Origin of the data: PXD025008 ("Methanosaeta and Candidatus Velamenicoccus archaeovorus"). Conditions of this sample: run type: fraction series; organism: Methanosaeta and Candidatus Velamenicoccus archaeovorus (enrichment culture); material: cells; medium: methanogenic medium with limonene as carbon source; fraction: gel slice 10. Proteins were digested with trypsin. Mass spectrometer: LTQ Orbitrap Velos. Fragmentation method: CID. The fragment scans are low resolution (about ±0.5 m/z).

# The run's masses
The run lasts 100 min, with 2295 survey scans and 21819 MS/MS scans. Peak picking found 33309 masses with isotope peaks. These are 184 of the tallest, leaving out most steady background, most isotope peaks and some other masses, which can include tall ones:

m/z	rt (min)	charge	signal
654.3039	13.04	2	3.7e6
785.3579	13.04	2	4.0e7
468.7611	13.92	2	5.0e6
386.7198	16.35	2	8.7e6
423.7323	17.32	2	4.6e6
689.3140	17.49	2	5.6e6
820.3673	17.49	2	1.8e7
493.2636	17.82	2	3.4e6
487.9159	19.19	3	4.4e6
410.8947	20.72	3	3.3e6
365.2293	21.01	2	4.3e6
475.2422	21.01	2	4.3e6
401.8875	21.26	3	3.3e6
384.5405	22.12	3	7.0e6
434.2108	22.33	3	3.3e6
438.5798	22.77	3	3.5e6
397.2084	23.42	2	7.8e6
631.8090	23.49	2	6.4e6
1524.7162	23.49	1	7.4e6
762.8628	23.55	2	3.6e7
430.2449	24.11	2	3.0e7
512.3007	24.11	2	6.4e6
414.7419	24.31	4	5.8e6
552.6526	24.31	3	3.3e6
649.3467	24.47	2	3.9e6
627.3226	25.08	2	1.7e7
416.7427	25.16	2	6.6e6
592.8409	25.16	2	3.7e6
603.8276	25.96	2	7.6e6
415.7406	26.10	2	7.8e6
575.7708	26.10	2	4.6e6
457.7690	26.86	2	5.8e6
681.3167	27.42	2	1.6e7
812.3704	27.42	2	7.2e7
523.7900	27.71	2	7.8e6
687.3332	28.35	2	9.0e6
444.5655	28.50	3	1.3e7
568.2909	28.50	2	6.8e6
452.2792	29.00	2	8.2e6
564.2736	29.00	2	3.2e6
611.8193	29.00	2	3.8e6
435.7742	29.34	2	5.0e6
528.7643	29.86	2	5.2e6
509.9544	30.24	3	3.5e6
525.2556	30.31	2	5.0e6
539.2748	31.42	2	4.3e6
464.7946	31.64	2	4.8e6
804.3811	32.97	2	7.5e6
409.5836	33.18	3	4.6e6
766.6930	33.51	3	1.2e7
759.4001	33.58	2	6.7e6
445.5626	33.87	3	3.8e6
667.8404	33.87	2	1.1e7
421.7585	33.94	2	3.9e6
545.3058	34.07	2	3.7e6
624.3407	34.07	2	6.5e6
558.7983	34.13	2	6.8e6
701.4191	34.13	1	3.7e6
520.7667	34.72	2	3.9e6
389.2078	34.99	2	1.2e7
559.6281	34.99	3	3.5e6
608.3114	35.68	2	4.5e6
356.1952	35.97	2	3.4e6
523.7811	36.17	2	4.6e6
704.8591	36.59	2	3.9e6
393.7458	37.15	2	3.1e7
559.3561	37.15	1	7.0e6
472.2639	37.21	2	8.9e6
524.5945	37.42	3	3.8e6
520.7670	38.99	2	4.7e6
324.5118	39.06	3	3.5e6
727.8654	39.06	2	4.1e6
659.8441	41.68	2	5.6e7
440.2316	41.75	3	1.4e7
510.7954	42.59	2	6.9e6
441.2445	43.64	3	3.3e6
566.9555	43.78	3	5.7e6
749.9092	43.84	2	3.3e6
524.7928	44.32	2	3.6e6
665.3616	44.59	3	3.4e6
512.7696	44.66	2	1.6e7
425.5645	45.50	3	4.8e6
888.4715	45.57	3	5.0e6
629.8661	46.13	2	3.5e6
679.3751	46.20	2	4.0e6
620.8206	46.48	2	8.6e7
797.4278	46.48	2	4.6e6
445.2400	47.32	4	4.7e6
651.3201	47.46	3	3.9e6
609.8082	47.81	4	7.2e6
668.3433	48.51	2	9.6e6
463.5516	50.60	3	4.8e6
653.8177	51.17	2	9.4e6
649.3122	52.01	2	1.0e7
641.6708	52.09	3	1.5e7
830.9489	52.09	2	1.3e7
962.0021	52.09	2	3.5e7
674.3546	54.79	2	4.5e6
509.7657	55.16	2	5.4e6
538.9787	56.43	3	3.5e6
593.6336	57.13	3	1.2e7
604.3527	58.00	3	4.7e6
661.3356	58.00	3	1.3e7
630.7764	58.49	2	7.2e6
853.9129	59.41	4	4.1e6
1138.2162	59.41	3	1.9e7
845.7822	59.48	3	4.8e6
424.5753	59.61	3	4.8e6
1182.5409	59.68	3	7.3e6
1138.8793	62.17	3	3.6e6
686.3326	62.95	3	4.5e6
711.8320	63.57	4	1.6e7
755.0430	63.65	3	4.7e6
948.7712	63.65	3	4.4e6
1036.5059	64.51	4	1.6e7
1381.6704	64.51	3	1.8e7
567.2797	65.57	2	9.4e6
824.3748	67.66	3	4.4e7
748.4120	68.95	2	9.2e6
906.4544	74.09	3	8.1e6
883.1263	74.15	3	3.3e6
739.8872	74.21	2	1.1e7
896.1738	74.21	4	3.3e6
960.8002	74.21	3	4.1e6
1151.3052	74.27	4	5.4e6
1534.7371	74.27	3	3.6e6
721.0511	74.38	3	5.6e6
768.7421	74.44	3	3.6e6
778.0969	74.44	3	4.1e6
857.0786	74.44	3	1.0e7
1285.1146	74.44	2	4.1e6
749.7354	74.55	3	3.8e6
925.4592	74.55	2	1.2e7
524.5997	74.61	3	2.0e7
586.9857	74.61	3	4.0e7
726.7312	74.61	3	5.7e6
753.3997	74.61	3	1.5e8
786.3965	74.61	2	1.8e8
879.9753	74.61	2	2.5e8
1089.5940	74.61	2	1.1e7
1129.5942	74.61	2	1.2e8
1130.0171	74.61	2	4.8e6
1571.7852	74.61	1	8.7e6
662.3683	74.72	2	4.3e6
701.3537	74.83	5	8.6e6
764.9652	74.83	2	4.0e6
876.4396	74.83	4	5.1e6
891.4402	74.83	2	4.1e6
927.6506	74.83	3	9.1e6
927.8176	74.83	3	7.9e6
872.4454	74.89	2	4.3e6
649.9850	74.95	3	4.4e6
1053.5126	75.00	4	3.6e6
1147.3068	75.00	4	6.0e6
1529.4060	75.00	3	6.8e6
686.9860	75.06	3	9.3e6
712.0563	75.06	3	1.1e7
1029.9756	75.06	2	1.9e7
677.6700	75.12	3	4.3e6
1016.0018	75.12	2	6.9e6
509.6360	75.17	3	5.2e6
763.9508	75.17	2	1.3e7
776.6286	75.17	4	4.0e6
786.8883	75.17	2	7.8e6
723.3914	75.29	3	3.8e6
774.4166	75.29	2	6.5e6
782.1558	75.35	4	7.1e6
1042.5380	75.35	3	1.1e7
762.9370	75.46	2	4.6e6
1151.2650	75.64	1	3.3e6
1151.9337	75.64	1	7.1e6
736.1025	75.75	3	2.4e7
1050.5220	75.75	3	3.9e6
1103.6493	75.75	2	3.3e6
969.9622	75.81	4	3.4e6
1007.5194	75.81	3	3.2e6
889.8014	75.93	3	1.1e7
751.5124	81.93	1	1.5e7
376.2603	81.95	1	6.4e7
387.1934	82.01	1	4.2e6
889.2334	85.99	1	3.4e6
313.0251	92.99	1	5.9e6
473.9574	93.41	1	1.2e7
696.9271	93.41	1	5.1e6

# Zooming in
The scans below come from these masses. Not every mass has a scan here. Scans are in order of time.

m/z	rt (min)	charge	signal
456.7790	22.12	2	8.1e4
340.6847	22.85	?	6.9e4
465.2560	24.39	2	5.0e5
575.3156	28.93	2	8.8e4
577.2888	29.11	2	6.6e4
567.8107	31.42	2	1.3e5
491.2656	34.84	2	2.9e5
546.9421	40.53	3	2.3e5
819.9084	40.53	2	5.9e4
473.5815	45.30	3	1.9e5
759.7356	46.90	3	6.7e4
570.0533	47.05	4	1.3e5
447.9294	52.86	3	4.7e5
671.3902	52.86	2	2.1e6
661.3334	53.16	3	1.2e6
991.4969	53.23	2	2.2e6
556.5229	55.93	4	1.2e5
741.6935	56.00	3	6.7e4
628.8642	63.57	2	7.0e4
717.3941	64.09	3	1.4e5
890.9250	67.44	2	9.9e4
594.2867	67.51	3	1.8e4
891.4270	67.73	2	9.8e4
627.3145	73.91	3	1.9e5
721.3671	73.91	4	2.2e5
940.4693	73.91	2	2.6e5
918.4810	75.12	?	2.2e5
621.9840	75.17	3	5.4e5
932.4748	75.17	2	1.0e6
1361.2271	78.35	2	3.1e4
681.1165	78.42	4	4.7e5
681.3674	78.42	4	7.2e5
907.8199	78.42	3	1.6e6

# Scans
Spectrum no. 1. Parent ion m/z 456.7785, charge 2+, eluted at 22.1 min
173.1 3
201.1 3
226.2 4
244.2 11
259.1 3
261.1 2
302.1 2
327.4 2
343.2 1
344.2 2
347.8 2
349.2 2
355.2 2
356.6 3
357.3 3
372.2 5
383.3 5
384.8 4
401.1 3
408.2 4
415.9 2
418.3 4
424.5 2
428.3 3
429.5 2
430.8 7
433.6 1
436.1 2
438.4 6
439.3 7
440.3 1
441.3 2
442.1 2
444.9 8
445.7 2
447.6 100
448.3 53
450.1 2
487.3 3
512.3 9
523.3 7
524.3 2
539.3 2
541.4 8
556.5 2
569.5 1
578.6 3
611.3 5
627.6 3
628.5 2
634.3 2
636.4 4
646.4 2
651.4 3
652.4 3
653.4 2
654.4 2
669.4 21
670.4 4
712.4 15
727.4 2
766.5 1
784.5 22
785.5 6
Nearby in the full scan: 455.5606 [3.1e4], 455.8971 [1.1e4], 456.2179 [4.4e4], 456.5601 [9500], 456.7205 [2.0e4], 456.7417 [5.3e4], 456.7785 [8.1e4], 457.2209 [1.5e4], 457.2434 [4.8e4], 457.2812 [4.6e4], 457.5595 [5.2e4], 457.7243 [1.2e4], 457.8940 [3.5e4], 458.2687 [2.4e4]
Peak annotations: 244.2 (y2), 357.3 (y3), 428.3 (y4), 541.4 (y5), 727.4 (y7), 784.5 (y8), 372.2 (b4), 556.5 (b6), 669.4 (b7), 226.2 (y2-H2O), 651.4 (b7-H2O), 652.4 (b7-NH3), 344.2 (a4), 447.6 (precursor-H2O++), 670.4 (b7 M+1), 785.5 (y8 M+1)
Proposed peptide: KGADLALPK (very high)

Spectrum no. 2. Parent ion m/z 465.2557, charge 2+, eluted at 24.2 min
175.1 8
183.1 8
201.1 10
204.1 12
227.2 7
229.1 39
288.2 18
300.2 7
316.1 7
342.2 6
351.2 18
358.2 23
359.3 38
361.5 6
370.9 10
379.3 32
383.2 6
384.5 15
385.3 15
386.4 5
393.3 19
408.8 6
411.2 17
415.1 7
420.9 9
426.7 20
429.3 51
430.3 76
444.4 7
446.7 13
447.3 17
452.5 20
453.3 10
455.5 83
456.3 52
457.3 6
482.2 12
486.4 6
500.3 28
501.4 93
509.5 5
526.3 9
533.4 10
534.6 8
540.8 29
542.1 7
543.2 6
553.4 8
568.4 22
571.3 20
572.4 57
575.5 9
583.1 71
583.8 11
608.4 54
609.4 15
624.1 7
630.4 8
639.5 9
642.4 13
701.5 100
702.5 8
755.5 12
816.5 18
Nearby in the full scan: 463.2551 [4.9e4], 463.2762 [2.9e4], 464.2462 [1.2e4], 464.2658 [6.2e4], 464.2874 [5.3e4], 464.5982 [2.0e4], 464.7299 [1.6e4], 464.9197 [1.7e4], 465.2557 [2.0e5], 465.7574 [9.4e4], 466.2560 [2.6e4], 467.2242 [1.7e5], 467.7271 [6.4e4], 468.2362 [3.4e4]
Peak annotations: 175.1 (y1), 288.2 (y2), 359.3 (y3), 430.3 (y4), 501.4 (y5), 572.4 (y6), 701.5 (y7), 351.2 (y7++), 816.5 (y8), 408.8 (y8++), 229.1 (b2), 358.2 (b3), 429.3 (b4), 500.3 (b5), 571.3 (b6), 642.4 (b7), 755.5 (b8), 411.2 (b4-H2O), 482.2 (b5-H2O), 553.4 (b6-H2O), 201.1 (a2), 702.5 (y7 M+1)
Proposed peptide: LDEAAAAIR (very high)

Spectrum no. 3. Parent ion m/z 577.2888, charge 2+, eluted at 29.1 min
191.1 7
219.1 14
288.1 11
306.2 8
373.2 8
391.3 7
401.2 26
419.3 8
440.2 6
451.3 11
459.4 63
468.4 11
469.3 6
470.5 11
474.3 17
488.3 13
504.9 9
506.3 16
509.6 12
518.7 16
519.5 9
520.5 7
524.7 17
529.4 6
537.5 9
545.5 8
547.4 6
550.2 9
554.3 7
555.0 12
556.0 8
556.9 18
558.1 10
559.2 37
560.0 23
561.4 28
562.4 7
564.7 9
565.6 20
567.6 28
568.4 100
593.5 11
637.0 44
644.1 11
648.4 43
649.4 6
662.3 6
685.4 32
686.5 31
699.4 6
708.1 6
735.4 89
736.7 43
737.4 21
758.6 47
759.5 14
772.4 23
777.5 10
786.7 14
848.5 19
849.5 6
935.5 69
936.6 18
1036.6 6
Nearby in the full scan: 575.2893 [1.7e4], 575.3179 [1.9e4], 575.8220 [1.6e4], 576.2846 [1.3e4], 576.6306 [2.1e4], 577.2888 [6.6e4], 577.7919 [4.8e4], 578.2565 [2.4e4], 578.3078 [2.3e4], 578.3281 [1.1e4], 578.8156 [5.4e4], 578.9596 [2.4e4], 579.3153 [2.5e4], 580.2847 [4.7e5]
Peak annotations: 474.3 (y4), 561.4 (y5), 648.4 (y6), 735.4 (y7), 848.5 (y8), 935.5 (y9), 468.4 (y9++), 219.1 (b2), 306.2 (b3), 419.3 (b4), 506.3 (b5), 593.5 (b6), 777.5 (b8), 288.1 (b3-H2O), 401.2 (b4-H2O), 488.3 (b5-H2O), 662.3 (b7-H2O), 191.1 (a2), 391.3 (a4), 568.4 (precursor-H2O++), 562.4 (y5 M+1), 649.4 (y6 M+1), 849.5 (y8 M+1), 936.6 (y9 M+1)
Proposed peptide: AFSISSSPTEK (very high)

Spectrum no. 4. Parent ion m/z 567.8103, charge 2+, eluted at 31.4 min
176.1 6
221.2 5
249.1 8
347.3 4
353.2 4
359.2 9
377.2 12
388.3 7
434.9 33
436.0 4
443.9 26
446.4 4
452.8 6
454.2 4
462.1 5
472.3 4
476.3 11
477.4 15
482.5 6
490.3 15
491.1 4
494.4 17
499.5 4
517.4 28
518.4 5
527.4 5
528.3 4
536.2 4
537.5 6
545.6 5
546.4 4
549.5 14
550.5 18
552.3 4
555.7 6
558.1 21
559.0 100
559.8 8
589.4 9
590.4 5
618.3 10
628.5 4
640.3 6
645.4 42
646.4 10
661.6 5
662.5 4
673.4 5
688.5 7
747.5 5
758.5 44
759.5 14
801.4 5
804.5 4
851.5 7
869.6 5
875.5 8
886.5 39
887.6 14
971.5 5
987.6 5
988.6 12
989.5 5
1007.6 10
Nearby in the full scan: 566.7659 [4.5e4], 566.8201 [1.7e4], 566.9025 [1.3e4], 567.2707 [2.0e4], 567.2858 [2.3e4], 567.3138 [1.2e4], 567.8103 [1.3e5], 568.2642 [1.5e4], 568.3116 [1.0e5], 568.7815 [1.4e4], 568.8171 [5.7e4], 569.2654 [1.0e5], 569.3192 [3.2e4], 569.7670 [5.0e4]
Peak annotations: 388.3 (y3), 517.4 (y4), 645.4 (y5), 758.5 (y6), 886.5 (y7), 443.9 (y7++), 987.6 (y8), 494.4 (y8++), 249.1 (b2), 377.2 (b3), 490.3 (b4), 618.3 (b5), 747.5 (b6), 875.5 (b7), 988.6 (b8), 434.9 (y7-H2O++), 359.2 (b3-H2O), 472.3 (b4-H2O), 971.5 (b8-NH3), 221.2 (a2), 559.0 (precursor-H2O++), 491.1 (b4 M+1), 518.4 (y4 M+1), 646.4 (y5 M+1), 759.5 (y6 M+1), 887.6 (y7 M+1), 989.5 (b8 M+1)
Proposed peptide: FTQLQEQLK (very high)

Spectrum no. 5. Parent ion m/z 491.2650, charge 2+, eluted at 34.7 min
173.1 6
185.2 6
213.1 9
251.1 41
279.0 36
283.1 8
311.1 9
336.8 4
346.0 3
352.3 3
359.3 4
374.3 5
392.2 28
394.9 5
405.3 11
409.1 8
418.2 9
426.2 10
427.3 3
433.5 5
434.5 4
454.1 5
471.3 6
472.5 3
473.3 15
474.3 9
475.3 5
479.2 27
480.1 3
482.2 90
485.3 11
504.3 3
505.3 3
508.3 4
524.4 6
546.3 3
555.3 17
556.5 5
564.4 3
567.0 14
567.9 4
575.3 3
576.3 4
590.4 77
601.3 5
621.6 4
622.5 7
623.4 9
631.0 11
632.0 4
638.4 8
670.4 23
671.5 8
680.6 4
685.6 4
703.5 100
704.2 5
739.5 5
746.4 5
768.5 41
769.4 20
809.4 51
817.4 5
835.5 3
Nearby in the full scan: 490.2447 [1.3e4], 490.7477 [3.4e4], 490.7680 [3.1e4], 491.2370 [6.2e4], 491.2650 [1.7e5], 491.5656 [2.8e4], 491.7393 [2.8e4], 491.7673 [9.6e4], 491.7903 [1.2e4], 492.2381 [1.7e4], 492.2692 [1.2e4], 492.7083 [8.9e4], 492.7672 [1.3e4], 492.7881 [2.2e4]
Peak annotations: 418.2 (y4), 590.4 (y6), 703.5 (y7), 279.0 (b2), 392.2 (b3), 564.4 (b5), 835.5 (b8), 471.3 (y5-H2O), 374.3 (b3-H2O), 546.3 (b5-H2O), 746.4 (b7-H2O), 817.4 (b8-H2O), 251.1 (a2), 482.2 (precursor-H2O++)
Proposed peptide: DYLTATVAK (moderate)

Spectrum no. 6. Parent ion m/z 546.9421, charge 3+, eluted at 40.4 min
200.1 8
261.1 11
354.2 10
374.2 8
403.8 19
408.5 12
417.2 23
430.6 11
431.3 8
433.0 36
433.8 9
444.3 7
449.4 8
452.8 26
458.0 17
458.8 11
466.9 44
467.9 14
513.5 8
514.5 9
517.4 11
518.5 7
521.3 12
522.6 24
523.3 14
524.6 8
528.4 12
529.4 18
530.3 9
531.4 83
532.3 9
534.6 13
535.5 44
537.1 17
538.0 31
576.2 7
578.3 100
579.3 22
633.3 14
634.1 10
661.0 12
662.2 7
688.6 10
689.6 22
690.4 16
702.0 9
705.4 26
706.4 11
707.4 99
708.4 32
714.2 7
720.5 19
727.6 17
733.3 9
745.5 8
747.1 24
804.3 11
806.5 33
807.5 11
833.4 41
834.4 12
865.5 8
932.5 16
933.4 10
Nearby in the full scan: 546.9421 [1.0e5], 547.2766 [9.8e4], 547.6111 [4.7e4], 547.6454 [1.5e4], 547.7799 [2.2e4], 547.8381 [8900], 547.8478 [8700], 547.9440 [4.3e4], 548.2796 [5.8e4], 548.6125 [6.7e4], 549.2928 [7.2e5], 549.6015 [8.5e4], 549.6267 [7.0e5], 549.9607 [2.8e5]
Peak annotations: 261.1 (y2), 374.2 (y3), 521.3 (y4), 578.3 (y5), 707.4 (y6), 354.2 (y6++), 806.5 (y7), 403.8 (y7++), 720.5 (y12++), 200.1 (b2), 576.2 (b5), 705.4 (b6), 833.4 (b7), 417.2 (b7++), 932.5 (b8), 466.9 (b8++), 531.4 (b9++), 633.3 (b11++), 747.1 (b13++), 444.3 (b4-NH3), 579.3 (y5 M+1), 706.4 (b6 M+1), 708.4 (y6 M+1), 807.5 (y7 M+1), 834.4 (b7 M+1), 933.4 (b8 M+1)
Proposed peptide: AKFNDEQVEGFINK (very high)

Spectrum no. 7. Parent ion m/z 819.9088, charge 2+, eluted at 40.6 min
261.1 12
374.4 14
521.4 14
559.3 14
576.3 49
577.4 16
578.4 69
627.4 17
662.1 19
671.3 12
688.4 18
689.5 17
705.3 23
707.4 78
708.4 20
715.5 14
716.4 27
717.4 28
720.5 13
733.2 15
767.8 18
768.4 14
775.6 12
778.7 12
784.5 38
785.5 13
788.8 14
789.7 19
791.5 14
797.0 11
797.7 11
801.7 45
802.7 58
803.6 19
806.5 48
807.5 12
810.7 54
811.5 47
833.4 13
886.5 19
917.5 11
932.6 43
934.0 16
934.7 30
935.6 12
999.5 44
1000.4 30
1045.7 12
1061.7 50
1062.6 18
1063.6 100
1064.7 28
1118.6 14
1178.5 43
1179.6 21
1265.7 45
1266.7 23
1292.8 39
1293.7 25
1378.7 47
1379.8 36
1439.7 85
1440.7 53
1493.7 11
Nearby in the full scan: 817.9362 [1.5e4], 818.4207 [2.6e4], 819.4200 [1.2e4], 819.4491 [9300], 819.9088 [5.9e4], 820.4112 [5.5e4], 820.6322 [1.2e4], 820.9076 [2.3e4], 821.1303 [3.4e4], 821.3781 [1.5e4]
Same neutral mass as scan 6, in a different charge state and at about the same time. The peaks in common include that scan's b8, y2, y3, y4, y5, y6, y7 and y12++.
Peak annotations: 261.1 (y2), 374.4 (y3), 521.4 (y4), 578.4 (y5), 707.4 (y6), 806.5 (y7), 934.7 (y8), 1063.6 (y9), 1178.5 (y10), 1292.8 (y11), 1439.7 (y12), 720.5 (y12++), 784.5 (y13++), 576.3 (b5), 705.3 (b6), 833.4 (b7), 932.6 (b8), 1061.7 (b9), 1118.6 (b10), 1265.7 (b11), 1378.7 (b12), 917.5 (y8-NH3), 775.6 (y13-H2O++), 559.3 (b5-NH3), 688.4 (b6-NH3), 810.7 (precursor-H2O++), 577.4 (b5 M+1), 708.4 (y6 M+1), 807.5 (y7 M+1), 935.6 (y8 M+1), 1062.6 (b9 M+1), 1064.7 (y9 M+1), 1179.6 (y10 M+1), 1266.7 (b11 M+1), 1293.7 (y11 M+1), 1379.8 (b12 M+1), 1440.7 (y12 M+1)
Proposed peptide: AKFNDEQVEGFINK (very high)

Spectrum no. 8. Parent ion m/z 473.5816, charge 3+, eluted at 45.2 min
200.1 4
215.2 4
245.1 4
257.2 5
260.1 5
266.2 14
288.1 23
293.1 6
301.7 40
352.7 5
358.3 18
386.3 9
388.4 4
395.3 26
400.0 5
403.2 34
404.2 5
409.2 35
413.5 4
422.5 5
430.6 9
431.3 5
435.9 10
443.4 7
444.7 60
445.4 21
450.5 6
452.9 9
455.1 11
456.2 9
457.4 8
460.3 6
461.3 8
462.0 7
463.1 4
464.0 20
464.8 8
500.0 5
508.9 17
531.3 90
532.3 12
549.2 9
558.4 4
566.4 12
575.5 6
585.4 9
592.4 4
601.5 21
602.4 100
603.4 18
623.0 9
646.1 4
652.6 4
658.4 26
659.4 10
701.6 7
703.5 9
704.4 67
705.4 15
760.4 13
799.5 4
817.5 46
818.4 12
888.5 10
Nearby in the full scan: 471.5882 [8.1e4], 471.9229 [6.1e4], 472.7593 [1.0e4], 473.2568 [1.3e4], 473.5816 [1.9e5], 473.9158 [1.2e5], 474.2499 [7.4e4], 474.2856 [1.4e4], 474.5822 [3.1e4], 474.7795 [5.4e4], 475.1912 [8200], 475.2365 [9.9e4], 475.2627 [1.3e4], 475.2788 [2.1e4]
Peak annotations: 403.2 (y3), 531.3 (y4), 266.2 (y4++), 602.4 (y5), 301.7 (y5++), 358.3 (y6++), 646.1 (y11++), 460.3 (b4), 575.5 (b5), 704.4 (b6), 352.7 (b6++), 817.5 (b7), 409.2 (b7++), 888.5 (b8), 444.7 (b8++), 508.9 (b9++), 566.4 (b10++), 623.0 (b11++), 799.5 (b7-H2O), 435.9 (b8-H2O++), 288.1 (y2 or b5++), 404.2 (y3 M+1), 532.3 (y4 M+1), 603.4 (y5 M+1), 705.4 (b6 M+1), 818.4 (b7 M+1)
Proposed peptide: KVTMDEIAQDLR (very high)

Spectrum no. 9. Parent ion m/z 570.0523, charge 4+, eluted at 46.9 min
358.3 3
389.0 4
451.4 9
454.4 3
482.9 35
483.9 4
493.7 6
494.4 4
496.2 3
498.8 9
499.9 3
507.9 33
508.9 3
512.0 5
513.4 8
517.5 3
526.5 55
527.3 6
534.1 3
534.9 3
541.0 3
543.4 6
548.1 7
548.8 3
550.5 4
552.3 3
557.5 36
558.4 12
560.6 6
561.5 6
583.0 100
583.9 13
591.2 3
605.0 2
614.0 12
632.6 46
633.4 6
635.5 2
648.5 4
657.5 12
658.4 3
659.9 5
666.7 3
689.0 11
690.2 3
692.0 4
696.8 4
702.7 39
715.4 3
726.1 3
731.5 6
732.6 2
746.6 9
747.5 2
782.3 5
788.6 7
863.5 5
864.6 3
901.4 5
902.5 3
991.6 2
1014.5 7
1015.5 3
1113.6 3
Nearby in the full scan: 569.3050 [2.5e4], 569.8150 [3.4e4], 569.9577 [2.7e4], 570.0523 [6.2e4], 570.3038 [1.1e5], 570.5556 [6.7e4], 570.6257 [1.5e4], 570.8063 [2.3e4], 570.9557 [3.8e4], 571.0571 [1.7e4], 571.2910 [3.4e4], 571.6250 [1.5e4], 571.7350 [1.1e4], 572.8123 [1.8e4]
Peak annotations: 482.9 (y8++), 526.5 (y9++), 583.0 (y10++), 632.6 (y11++), 689.0 (y12++), 746.6 (y13++), 702.7 (y18+++), 715.4 (b6), 901.4 (b8), 451.4 (b8++), 1014.5 (b9), 507.9 (b9++), 1113.6 (b10), 557.5 (b10++), 614.0 (b11++), 657.5 (b12++), 498.8 (b9-H2O++), 902.5 (b8 M+1), 1015.5 (b9 M+1)
Proposed peptide: TAQREEADLVLSGSLVNYRR (very high)

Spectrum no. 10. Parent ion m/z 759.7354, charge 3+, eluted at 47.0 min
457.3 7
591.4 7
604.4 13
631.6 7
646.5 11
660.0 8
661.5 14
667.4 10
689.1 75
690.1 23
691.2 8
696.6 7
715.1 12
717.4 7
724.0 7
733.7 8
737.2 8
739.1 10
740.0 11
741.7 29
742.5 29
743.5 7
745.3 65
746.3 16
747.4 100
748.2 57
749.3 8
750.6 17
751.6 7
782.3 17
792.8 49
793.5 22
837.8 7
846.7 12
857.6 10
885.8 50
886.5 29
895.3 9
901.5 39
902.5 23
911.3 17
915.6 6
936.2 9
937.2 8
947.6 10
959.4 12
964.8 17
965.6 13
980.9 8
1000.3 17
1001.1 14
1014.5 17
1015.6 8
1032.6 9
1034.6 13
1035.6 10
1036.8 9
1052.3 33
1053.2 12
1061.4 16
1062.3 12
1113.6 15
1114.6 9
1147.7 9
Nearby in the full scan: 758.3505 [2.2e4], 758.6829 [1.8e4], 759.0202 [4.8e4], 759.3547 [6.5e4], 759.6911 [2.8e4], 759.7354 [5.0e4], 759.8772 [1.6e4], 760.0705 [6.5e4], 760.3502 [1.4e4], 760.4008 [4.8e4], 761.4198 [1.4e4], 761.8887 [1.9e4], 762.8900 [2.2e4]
The same neutral mass as scan 9, in a different charge state and at about the same time. Shared peaks include that scan's b8, b9, b10 and y12++.
Peak annotations: 964.8 (y8), 689.1 (y12++), 782.3 (y14++), 846.7 (y15++), 911.3 (y16++), 660.0 (y17+++), 457.3 (b4), 901.5 (b8), 1014.5 (b9), 1113.6 (b10), 1052.3 (b19++), 591.4 (y4-NH3), 947.6 (y8-NH3), 1034.6 (y9-NH3), 902.5 (b8 M+1), 965.6 (y8 M+1), 1015.6 (b9 M+1), 1035.6 (y9-NH3 M+1), 1114.6 (b10 M+1)
Proposed peptide: TAQREEADLVLSGSLVNYRR (very high)

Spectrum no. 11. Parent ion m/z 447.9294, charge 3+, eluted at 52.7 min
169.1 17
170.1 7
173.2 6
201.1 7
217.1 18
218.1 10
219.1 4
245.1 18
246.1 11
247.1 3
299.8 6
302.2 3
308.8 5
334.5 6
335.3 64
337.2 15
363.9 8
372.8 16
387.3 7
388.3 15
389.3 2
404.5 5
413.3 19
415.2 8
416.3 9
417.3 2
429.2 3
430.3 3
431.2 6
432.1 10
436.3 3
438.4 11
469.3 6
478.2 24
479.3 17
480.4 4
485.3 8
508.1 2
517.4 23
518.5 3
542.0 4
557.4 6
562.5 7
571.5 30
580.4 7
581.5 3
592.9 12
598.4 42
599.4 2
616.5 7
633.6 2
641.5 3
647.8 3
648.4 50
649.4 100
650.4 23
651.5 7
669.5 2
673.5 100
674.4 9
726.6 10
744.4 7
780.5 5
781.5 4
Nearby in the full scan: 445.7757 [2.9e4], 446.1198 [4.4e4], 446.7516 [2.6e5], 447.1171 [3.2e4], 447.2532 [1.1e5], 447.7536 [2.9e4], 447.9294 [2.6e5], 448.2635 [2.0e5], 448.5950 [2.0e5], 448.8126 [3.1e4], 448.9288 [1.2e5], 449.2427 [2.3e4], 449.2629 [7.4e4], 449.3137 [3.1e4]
Peak annotations: 388.3 (y4), 517.4 (y5), 616.5 (y6), 673.5 (y7), 337.2 (y7++), 744.4 (y8), 372.8 (y8++), 571.5 (y12++), 201.1 (b2), 485.3 (b5), 669.5 (b7), 335.3 (b7++), 726.6 (b8), 413.3 (b9++), 580.4 (b6-H2O), 173.2 (a2), 598.4 (b6 or b13++), 389.3 (y4 M+1), 518.5 (y5 M+1), 674.4 (y7 M+1)
Proposed peptide: TVAVNLAGVEGALK (very high)

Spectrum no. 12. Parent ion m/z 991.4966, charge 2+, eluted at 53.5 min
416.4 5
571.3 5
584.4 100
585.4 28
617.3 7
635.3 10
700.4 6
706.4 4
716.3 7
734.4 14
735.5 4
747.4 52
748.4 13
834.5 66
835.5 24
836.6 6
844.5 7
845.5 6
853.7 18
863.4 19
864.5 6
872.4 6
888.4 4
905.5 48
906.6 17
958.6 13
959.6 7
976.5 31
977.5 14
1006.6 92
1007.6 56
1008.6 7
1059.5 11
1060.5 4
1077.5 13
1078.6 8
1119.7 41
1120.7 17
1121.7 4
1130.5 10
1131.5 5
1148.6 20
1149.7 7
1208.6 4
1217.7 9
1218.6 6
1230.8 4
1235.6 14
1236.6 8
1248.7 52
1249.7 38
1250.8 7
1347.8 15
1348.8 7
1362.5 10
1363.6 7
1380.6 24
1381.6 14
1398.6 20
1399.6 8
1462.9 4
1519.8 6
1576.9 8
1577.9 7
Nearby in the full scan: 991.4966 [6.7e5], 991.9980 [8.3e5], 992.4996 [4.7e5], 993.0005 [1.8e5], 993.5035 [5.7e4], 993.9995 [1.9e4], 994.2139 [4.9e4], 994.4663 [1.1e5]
Peak annotations: 416.4 (y4), 584.4 (y6), 747.4 (y7), 834.5 (y8), 905.5 (y9), 1006.6 (y10), 1119.7 (y11), 1248.7 (y12), 1347.8 (y13), 1462.9 (y14), 1519.8 (y15), 1576.9 (y16), 853.7 (y17++), 635.3 (b6), 734.4 (b7), 863.4 (b8), 976.5 (b9), 1077.5 (b10), 1148.6 (b11), 1235.6 (b12), 1398.6 (b13), 888.4 (y9-NH3), 1230.8 (y12-H2O), 844.5 (y17-H2O++), 617.3 (b6-H2O), 716.3 (b7-H2O), 958.6 (b9-H2O), 1059.5 (b10-H2O), 1130.5 (b11-H2O), 1217.7 (b12-H2O), 1380.6 (b13-H2O), 706.4 (a7), 585.4 (y6 M+1), 735.5 (b7 M+1), 748.4 (y7 M+1), 835.5 (y8 M+1), 864.5 (b8 M+1), 906.6 (y9 M+1), 959.6 (b9-H2O M+1), 977.5 (b9 M+1), 1007.6 (y10 M+1), 1078.6 (b10 M+1), 1120.7 (y11 M+1), 1131.5 (b11-H2O M+1), 1149.7 (b11 M+1), 1236.6 (b12 M+1), 1249.7 (y12 M+1), 1348.8 (y13 M+1), 1381.6 (b13-H2O M+1), 1399.6 (b13 M+1), 1577.9 (y16 M+1)
Proposed peptide: YLEGGDVEITASYPAGAIR (very high)

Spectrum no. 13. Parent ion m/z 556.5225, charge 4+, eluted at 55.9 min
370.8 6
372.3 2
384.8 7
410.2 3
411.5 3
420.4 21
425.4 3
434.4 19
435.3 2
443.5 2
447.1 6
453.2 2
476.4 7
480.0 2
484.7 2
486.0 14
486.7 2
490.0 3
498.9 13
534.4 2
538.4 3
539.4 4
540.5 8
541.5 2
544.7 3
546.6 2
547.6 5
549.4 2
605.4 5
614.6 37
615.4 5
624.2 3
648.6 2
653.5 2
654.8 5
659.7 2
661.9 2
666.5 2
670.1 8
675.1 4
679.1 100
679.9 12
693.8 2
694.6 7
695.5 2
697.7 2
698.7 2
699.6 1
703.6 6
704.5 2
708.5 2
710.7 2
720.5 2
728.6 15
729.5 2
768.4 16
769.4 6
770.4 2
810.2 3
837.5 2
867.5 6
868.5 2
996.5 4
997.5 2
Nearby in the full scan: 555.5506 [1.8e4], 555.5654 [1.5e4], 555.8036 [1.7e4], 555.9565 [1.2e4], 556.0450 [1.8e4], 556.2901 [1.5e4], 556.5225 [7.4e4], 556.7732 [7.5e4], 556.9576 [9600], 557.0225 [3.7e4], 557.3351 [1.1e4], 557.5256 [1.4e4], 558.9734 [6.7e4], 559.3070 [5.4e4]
Peak annotations: 614.6 (y9++), 679.1 (y10++), 728.6 (y11++), 486.0 (y11+++), 605.4 (b5), 768.4 (b6), 867.5 (b7), 434.4 (b7++), 996.5 (b8), 498.9 (b8++), 670.1 (y10-H2O++), 769.4 (b6 M+1), 868.5 (b7 M+1), 997.5 (b8 M+1)
Proposed peptide: DFRGEYVEIYNEELYRK (very high)

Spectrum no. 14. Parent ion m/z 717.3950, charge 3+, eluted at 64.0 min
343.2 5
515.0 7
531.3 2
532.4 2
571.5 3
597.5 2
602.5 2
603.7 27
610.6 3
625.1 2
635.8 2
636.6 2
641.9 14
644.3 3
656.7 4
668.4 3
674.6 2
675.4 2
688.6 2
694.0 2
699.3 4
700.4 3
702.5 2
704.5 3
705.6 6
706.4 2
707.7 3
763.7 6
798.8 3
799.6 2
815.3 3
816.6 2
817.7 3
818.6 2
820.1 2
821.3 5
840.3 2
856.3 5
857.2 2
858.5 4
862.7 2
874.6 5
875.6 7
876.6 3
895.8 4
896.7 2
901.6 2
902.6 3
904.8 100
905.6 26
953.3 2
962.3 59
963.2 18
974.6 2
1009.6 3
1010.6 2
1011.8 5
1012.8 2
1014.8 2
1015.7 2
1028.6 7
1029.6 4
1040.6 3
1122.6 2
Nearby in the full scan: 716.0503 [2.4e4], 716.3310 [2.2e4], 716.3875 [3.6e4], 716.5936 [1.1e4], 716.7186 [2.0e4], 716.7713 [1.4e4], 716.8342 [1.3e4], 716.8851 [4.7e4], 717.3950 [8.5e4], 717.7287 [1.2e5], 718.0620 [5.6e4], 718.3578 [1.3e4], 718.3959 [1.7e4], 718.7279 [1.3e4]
Peak annotations: 1028.6 (y9), 571.5 (y10++), 656.7 (y12++), 763.7 (y14++), 904.8 (y17++), 603.7 (y17+++), 962.3 (y18++), 641.9 (y18+++), 1011.8 (y19++), 343.2 (b4), 1009.6 (b11), 1010.6 (b11 M+1), 1029.6 (y9 M+1)
Proposed peptide: AGVDPNATLGLLPDAEIDKLK (very high)

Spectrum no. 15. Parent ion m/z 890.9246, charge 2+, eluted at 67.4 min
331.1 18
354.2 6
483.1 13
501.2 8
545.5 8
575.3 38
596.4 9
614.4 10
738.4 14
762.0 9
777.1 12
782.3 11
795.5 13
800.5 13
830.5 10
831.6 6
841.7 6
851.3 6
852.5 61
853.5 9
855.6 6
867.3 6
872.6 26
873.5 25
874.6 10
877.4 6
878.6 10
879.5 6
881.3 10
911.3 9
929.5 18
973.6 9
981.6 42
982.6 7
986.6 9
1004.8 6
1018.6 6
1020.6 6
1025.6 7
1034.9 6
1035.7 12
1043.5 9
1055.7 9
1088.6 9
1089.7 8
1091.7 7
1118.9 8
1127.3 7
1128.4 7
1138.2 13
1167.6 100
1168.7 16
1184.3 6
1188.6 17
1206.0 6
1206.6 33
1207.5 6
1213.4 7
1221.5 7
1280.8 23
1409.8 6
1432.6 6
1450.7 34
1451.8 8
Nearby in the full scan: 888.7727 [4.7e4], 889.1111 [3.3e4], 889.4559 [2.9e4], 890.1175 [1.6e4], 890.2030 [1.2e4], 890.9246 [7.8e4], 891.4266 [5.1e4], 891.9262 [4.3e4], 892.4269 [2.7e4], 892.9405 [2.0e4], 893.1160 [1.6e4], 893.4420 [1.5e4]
Peak annotations: 331.1 (y3), 575.3 (y5), 738.4 (y6), 795.5 (y7), 852.5 (y8), 981.6 (y9), 1167.6 (y10), 1280.8 (y11), 1409.8 (y12), 762.0 (y13++), 501.2 (b4), 614.4 (b5), 800.5 (b6), 929.5 (b7), 986.6 (b8), 1043.5 (b9), 1206.6 (b10), 1450.7 (b12), 354.2 (b3-H2O), 596.4 (b5-H2O), 782.3 (b6-H2O), 1025.6 (b9-H2O), 1188.6 (b10-H2O), 1432.6 (b12-H2O), 853.5 (y8 M+1), 982.6 (y9 M+1), 1168.7 (y10 M+1), 1207.5 (b10 M+1), 1451.8 (b12 M+1)
Proposed peptide: EELEIWEGGYPFPSK (very high)

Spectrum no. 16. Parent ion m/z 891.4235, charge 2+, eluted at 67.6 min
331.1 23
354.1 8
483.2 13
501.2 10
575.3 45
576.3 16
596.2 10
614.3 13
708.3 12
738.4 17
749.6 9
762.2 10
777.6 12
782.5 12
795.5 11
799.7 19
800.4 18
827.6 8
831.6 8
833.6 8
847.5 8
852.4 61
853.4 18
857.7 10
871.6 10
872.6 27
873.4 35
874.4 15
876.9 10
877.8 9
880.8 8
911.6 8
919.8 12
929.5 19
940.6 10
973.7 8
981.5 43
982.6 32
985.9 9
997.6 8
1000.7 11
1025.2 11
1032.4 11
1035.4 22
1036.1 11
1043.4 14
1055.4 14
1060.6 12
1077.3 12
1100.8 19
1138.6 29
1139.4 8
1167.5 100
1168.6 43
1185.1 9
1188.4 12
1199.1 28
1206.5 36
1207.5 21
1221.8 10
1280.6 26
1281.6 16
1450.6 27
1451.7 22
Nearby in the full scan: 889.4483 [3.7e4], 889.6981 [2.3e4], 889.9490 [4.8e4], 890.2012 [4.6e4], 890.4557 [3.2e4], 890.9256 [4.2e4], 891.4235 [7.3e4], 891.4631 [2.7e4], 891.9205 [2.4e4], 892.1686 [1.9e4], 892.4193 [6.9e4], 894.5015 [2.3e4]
Peak annotations: 331.1 (y3), 575.3 (y5), 738.4 (y6), 795.5 (y7), 852.4 (y8), 981.5 (y9), 1167.5 (y10), 1280.6 (y11), 762.2 (y13++), 501.2 (b4), 614.3 (b5), 800.4 (b6), 929.5 (b7), 1043.4 (b9), 1206.5 (b10), 1450.6 (b12), 483.2 (b4-H2O), 911.6 (b7-H2O), 576.3 (y5 M+1), 853.4 (y8 M+1), 982.6 (y9 M+1), 1168.6 (y10 M+1), 1207.5 (b10 M+1), 1281.6 (y11 M+1), 1451.7 (b12 M+1)
Proposed peptide: EELEIWEGGYPFPSK isolated at M+1 (very high)

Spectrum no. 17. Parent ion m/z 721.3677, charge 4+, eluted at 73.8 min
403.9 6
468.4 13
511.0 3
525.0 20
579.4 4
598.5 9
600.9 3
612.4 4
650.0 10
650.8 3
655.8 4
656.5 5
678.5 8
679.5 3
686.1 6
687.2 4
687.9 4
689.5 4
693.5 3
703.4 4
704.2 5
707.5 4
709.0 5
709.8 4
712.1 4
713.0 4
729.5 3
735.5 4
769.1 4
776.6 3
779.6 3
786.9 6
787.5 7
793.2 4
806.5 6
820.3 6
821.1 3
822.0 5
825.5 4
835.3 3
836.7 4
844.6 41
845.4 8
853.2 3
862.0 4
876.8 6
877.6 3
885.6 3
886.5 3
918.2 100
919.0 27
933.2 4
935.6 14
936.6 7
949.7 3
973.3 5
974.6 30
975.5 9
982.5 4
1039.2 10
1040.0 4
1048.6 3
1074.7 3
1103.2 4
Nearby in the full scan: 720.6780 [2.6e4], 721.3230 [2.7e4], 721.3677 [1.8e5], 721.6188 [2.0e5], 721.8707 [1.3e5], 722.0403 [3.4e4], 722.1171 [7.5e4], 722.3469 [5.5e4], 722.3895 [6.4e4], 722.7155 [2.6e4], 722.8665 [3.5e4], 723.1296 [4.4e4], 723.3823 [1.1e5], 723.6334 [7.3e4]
Peak annotations: 844.6 (y14++), 918.2 (y15++), 974.6 (y16++), 650.0 (y16+++), 1039.2 (y17++), 579.4 (b5), 678.5 (b6), 735.5 (b7), 806.5 (b8), 935.6 (b9), 468.4 (b9++), 1048.6 (b10), 598.5 (b11++), 525.0 (b10++ or y13+++), 679.5 (b6 M+1), 936.6 (b9 M+1)
Proposed peptide: RPLLVVGAELFDDPVM[Oxidation]FDKM[Oxidation]IEMGK (low); else RPLLVVGAELFDDPVM[Oxidation]FDKMIEM[Oxidation]GK (very low); else RPLLVVGAELFDDPVMFDKM[Oxidation]IEM[Oxidation]GK (very low)
These differ only in where the modification sits.

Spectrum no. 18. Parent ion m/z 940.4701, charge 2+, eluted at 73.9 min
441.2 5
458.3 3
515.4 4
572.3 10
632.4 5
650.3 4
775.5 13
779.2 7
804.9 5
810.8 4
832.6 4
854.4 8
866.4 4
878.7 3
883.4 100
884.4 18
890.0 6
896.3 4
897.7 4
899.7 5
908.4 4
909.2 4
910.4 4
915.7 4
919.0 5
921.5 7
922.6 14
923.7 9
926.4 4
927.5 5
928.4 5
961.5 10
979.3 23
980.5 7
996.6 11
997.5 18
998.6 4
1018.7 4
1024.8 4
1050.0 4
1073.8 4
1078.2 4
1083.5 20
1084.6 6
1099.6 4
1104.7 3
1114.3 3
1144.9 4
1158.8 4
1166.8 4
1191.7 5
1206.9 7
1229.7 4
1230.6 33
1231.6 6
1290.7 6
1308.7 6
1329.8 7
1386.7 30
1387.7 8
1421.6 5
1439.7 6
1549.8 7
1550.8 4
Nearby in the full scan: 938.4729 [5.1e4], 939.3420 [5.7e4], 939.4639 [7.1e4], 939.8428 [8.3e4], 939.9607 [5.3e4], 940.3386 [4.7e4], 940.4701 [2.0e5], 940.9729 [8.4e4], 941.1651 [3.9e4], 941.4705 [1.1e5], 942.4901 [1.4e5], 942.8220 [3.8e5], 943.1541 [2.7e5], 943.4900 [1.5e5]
Peak annotations: 441.2 (y3), 572.3 (y4), 883.4 (y7), 996.6 (y8), 1083.5 (y9), 1230.6 (y10), 1329.8 (y11), 1386.7 (y12), 1549.8 (y13), 775.5 (y13++), 854.4 (y15++), 890.0 (y16++), 650.3 (b7), 997.5 (b10), 1308.7 (b13), 1439.7 (b14), 632.4 (b7-H2O), 1290.7 (b13-H2O), 998.6 (b10 M+1), 1084.6 (y9 M+1), 1231.6 (y10 M+1), 1387.7 (y12 M+1), 1550.8 (y13 M+1)
Proposed peptide: TASAYGVM[Oxidation]SIPTLMFFK (very high)

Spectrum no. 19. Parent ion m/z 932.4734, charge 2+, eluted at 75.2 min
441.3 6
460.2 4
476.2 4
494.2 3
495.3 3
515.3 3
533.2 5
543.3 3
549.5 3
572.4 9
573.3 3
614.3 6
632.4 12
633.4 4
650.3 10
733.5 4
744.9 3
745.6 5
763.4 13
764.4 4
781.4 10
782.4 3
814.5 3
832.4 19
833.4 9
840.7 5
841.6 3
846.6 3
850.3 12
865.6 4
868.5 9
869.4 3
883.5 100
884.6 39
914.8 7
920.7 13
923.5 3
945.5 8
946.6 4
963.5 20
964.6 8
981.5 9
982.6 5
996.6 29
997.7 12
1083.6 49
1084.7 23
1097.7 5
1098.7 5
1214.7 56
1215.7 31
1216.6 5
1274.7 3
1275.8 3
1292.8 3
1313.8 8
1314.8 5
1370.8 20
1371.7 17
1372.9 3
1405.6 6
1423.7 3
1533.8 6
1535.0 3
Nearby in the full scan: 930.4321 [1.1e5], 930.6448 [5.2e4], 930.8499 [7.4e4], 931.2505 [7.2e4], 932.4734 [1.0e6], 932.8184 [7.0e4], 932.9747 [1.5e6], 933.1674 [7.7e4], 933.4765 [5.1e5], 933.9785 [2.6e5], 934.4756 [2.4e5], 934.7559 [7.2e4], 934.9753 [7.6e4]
Relative to scan 18, the neutral mass is about 15.99 Da lighter. Shared peaks include that scan's b7, y3, y4, y7, y8 and y9. Shifted by that mass: that scan's b10 to 981.5, b13 to 1292.8, b14 to 1423.7, y10 to 1214.7, y11 to 1313.8.
Peak annotations: 441.3 (y3), 572.4 (y4), 883.5 (y7), 996.6 (y8), 1083.6 (y9), 1214.7 (y10), 1313.8 (y11), 1370.8 (y12), 1533.8 (y13), 846.6 (y15++), 494.2 (b5), 650.3 (b7), 781.4 (b8), 868.5 (b9), 981.5 (b10), 1292.8 (b13), 1423.7 (b14), 865.6 (y7-H2O), 476.2 (b5-H2O), 533.2 (b6-H2O), 632.4 (b7-H2O), 763.4 (b8-H2O), 963.5 (b10-H2O), 1274.7 (b13-H2O), 573.3 (y4 M+1), 633.4 (b7-H2O M+1), 764.4 (b8-H2O M+1), 782.4 (b8 M+1), 869.4 (b9 M+1), 884.6 (y7 M+1), 964.6 (b10-H2O M+1), 982.6 (b10 M+1), 997.7 (y8 M+1), 1084.7 (y9 M+1), 1215.7 (y10 M+1), 1275.8 (b13-H2O M+1), 1314.8 (y11 M+1), 1371.7 (y12 M+1), 1535.0 (y13 M+1)
Proposed peptide: TASAYGVMSIPTLMFFK (very high)

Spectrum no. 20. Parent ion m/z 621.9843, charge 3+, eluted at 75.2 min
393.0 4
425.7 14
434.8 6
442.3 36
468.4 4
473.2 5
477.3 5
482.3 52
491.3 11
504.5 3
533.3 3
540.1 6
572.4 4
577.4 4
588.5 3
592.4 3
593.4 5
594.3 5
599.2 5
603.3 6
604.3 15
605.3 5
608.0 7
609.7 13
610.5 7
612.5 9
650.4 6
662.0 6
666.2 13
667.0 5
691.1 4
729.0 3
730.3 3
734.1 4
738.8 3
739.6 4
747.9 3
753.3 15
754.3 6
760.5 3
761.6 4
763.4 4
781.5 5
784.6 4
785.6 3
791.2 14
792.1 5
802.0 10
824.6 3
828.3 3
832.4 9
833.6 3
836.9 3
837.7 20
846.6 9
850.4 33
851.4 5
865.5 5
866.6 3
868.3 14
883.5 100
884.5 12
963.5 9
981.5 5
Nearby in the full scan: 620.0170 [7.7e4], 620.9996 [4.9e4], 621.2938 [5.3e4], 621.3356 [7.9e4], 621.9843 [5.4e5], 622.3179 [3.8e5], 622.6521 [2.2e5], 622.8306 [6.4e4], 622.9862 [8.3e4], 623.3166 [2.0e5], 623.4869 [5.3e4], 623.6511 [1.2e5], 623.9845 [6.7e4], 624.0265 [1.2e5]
Same neutral mass as scan 19, at another charge and at about the same time. Shared peaks include scan 19's b7, b8, b9, b10, y7 and y15++.
Peak annotations: 883.5 (y7), 442.3 (y7++), 846.6 (y15++), 650.4 (b7), 781.5 (b8), 868.3 (b9), 981.5 (b10), 491.3 (b10++), 425.7 (b9-H2O++), 963.5 (b10-H2O), 482.3 (b10-H2O++), 850.4 (b16-H2O++ or b9-H2O), 884.5 (y7 M+1)
Proposed peptide: TASAYGVMSIPTLMFFK (high)

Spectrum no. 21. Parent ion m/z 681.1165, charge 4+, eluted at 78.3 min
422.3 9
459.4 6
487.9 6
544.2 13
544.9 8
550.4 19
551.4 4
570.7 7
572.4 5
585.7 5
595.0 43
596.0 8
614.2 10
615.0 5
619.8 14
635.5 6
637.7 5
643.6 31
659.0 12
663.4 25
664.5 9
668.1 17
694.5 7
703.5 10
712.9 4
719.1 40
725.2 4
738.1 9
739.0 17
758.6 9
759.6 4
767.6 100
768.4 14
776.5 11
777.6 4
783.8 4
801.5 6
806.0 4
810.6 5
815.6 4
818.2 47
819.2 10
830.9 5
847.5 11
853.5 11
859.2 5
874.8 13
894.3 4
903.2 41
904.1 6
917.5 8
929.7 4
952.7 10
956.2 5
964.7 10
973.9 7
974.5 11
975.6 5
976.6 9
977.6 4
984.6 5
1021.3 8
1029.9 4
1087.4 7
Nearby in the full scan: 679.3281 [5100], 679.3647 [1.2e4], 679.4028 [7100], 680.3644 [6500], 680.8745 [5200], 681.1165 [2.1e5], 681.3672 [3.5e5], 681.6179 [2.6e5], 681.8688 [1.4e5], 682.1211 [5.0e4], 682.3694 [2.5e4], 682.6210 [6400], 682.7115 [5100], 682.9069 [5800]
Peak annotations: 422.3 (y3), 550.4 (y4), 663.4 (y5), 776.5 (y6), 847.5 (y7), 976.6 (y8), 668.1 (y12++), 703.5 (y13++), 739.0 (y14++), 767.6 (y15++), 818.2 (y16++), 874.8 (y17++), 903.2 (y18++), 952.7 (y19++), 572.4 (b6), 917.5 (b9), 974.5 (b10), 595.0 (b12++), 659.0 (b14++), 738.1 (b16++), 964.7 (b21-H2O++), 758.6 (y15-H2O++ or y6-H2O), 551.4 (y4 M+1), 664.5 (y5 M+1), 777.6 (y6 M+1), 975.6 (b10 M+1), 977.6 (y8 M+1)
Proposed peptide: VNAASEFVVGLTGAASATVEALIQQFK (very high)

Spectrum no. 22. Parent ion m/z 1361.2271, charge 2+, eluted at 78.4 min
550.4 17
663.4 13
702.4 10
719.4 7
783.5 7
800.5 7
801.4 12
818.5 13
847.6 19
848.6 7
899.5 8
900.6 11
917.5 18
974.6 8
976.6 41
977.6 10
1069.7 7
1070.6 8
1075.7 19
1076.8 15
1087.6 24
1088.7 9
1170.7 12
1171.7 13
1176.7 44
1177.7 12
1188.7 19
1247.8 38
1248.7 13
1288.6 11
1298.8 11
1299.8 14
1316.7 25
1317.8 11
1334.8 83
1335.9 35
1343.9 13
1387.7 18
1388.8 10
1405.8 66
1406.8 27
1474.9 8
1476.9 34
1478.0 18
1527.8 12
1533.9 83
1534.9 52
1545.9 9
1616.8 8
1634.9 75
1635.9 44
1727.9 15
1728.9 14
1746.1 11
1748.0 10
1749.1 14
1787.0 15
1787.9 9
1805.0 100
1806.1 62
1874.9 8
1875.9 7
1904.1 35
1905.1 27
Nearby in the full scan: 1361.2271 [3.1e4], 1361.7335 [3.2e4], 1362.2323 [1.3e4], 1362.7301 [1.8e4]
The same neutral mass as scan 21, in a different charge state and at about the same time. Recurring here: scan 21's b9, b10, y4, y5, y7 and y8.
Peak annotations: 550.4 (y4), 663.4 (y5), 847.6 (y7), 976.6 (y8), 1075.7 (y9), 1176.7 (y10), 1247.8 (y11), 1334.8 (y12), 1405.8 (y13), 1476.9 (y14), 1533.9 (y15), 1634.9 (y16), 1748.0 (y17), 1805.0 (y18), 1904.1 (y19), 719.4 (b7), 818.5 (b8), 917.5 (b9), 974.6 (b10), 1087.6 (b11), 1188.7 (b12), 1316.7 (b14), 1387.7 (b15), 1474.9 (b16), 1545.9 (b17), 1746.1 (b19), 1874.9 (b20), 1616.8 (y16-H2O), 1787.0 (y18-H2O), 702.4 (b7-NH3), 800.5 (b8-H2O), 801.4 (b8-NH3), 899.5 (b9-H2O), 900.6 (b9-NH3), 1069.7 (b11-H2O), 1070.6 (b11-NH3), 1170.7 (b12-H2O), 1171.7 (b12-NH3), 1298.8 (b14-H2O), 1299.8 (b14-NH3), 1527.8 (b17-H2O), 1727.9 (b19-H2O), 848.6 (y7 M+1), 977.6 (y8 M+1), 1076.8 (y9 M+1), 1088.7 (b11 M+1), 1177.7 (y10 M+1), 1248.7 (y11 M+1), 1335.9 (y12 M+1), 1406.8 (y13 M+1), 1478.0 (y14 M+1), 1534.9 (y15 M+1), 1635.9 (y16 M+1), 1787.9 (y18-H2O M+1), 1806.1 (y18 M+1), 1875.9 (b20 M+1), 1905.1 (y19 M+1)
Proposed peptide: VNAASEFVVGLTGAASATVEALIQQFK (very high)

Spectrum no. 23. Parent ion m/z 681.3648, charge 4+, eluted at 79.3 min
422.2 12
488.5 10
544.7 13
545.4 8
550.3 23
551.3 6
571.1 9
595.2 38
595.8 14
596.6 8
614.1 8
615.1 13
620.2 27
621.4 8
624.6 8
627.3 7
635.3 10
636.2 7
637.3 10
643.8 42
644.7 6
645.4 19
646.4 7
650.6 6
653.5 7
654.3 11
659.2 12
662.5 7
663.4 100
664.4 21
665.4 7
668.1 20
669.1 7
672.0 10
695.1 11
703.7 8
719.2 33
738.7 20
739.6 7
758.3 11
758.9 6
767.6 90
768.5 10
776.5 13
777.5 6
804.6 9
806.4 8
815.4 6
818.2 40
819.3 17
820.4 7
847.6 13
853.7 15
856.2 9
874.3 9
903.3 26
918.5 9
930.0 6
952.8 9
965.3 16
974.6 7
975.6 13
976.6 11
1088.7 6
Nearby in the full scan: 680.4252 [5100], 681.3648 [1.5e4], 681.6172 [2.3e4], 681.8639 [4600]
Compared with scan 22, this peptide measures about 0.99 Da heavier. Recurring here: scan 22's y4, y5, y7 and y8.
Peak annotations: 422.2 (y3), 550.3 (y4), 663.4 (y5), 776.5 (y6), 847.6 (y7), 976.6 (y8), 668.1 (y12++), 703.7 (y13++), 767.6 (y15++), 818.2 (y16++), 903.3 (y18++), 952.8 (y19++), 918.5 (b9), 975.6 (b10), 1088.7 (b11), 645.4 (y5-H2O), 615.1 (b13-H2O++), 815.4 (b18-H2O++), 738.7 (b16++ or y14++), 874.3 (b19++ or y17++), 551.3 (y4 M+1), 664.4 (y5 M+1), 777.5 (y6 M+1)
Proposed peptide: VN[Deamidated]AASEFVVGLTGAASATVEALIQQFK (moderate)

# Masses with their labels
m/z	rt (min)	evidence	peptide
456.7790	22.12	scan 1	KGADLALPK
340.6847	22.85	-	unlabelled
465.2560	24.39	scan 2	LDEAAAAIR
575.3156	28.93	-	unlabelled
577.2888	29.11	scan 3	AFSISSSPTEK
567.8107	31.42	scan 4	FTQLQEQLK
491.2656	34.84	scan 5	DYLTATVAK (uncertain)
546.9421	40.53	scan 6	AKFNDEQVEGFINK
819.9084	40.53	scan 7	AKFNDEQVEGFINK
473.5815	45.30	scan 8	KVTMDEIAQDLR
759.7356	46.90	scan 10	TAQREEADLVLSGSLVNYRR
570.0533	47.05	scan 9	TAQREEADLVLSGSLVNYRR
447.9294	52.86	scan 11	TVAVNLAGVEGALK
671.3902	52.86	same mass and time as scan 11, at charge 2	TVAVNLAGVEGALK
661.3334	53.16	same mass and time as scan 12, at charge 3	YLEGGDVEITASYPAGAIR
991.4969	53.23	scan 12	YLEGGDVEITASYPAGAIR
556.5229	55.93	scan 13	DFRGEYVEIYNEELYRK
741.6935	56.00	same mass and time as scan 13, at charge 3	DFRGEYVEIYNEELYRK
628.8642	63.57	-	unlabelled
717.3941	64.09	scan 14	AGVDPNATLGLLPDAEIDKLK
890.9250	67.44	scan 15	EELEIWEGGYPFPSK
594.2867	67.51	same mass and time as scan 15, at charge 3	EELEIWEGGYPFPSK
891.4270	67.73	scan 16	EELEIWEGGYPFPSK isolated at M+1
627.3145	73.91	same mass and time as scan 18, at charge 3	TASAYGVM[Oxidation]SIPTLMFFK
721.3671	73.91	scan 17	RPLLVVGAELFDDPVM[Oxidation]FDKM[Oxidation]IEMGK (site uncertain)
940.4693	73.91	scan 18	TASAYGVM[Oxidation]SIPTLMFFK
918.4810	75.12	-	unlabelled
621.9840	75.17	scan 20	TASAYGVMSIPTLMFFK
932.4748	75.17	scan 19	TASAYGVMSIPTLMFFK
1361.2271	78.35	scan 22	VNAASEFVVGLTGAASATVEALIQQFK
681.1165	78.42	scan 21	VNAASEFVVGLTGAASATVEALIQQFK
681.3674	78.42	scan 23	VN[Deamidated]AASEFVVGLTGAASATVEALIQQFK (uncertain)
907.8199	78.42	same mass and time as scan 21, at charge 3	VNAASEFVVGLTGAASATVEALIQQFK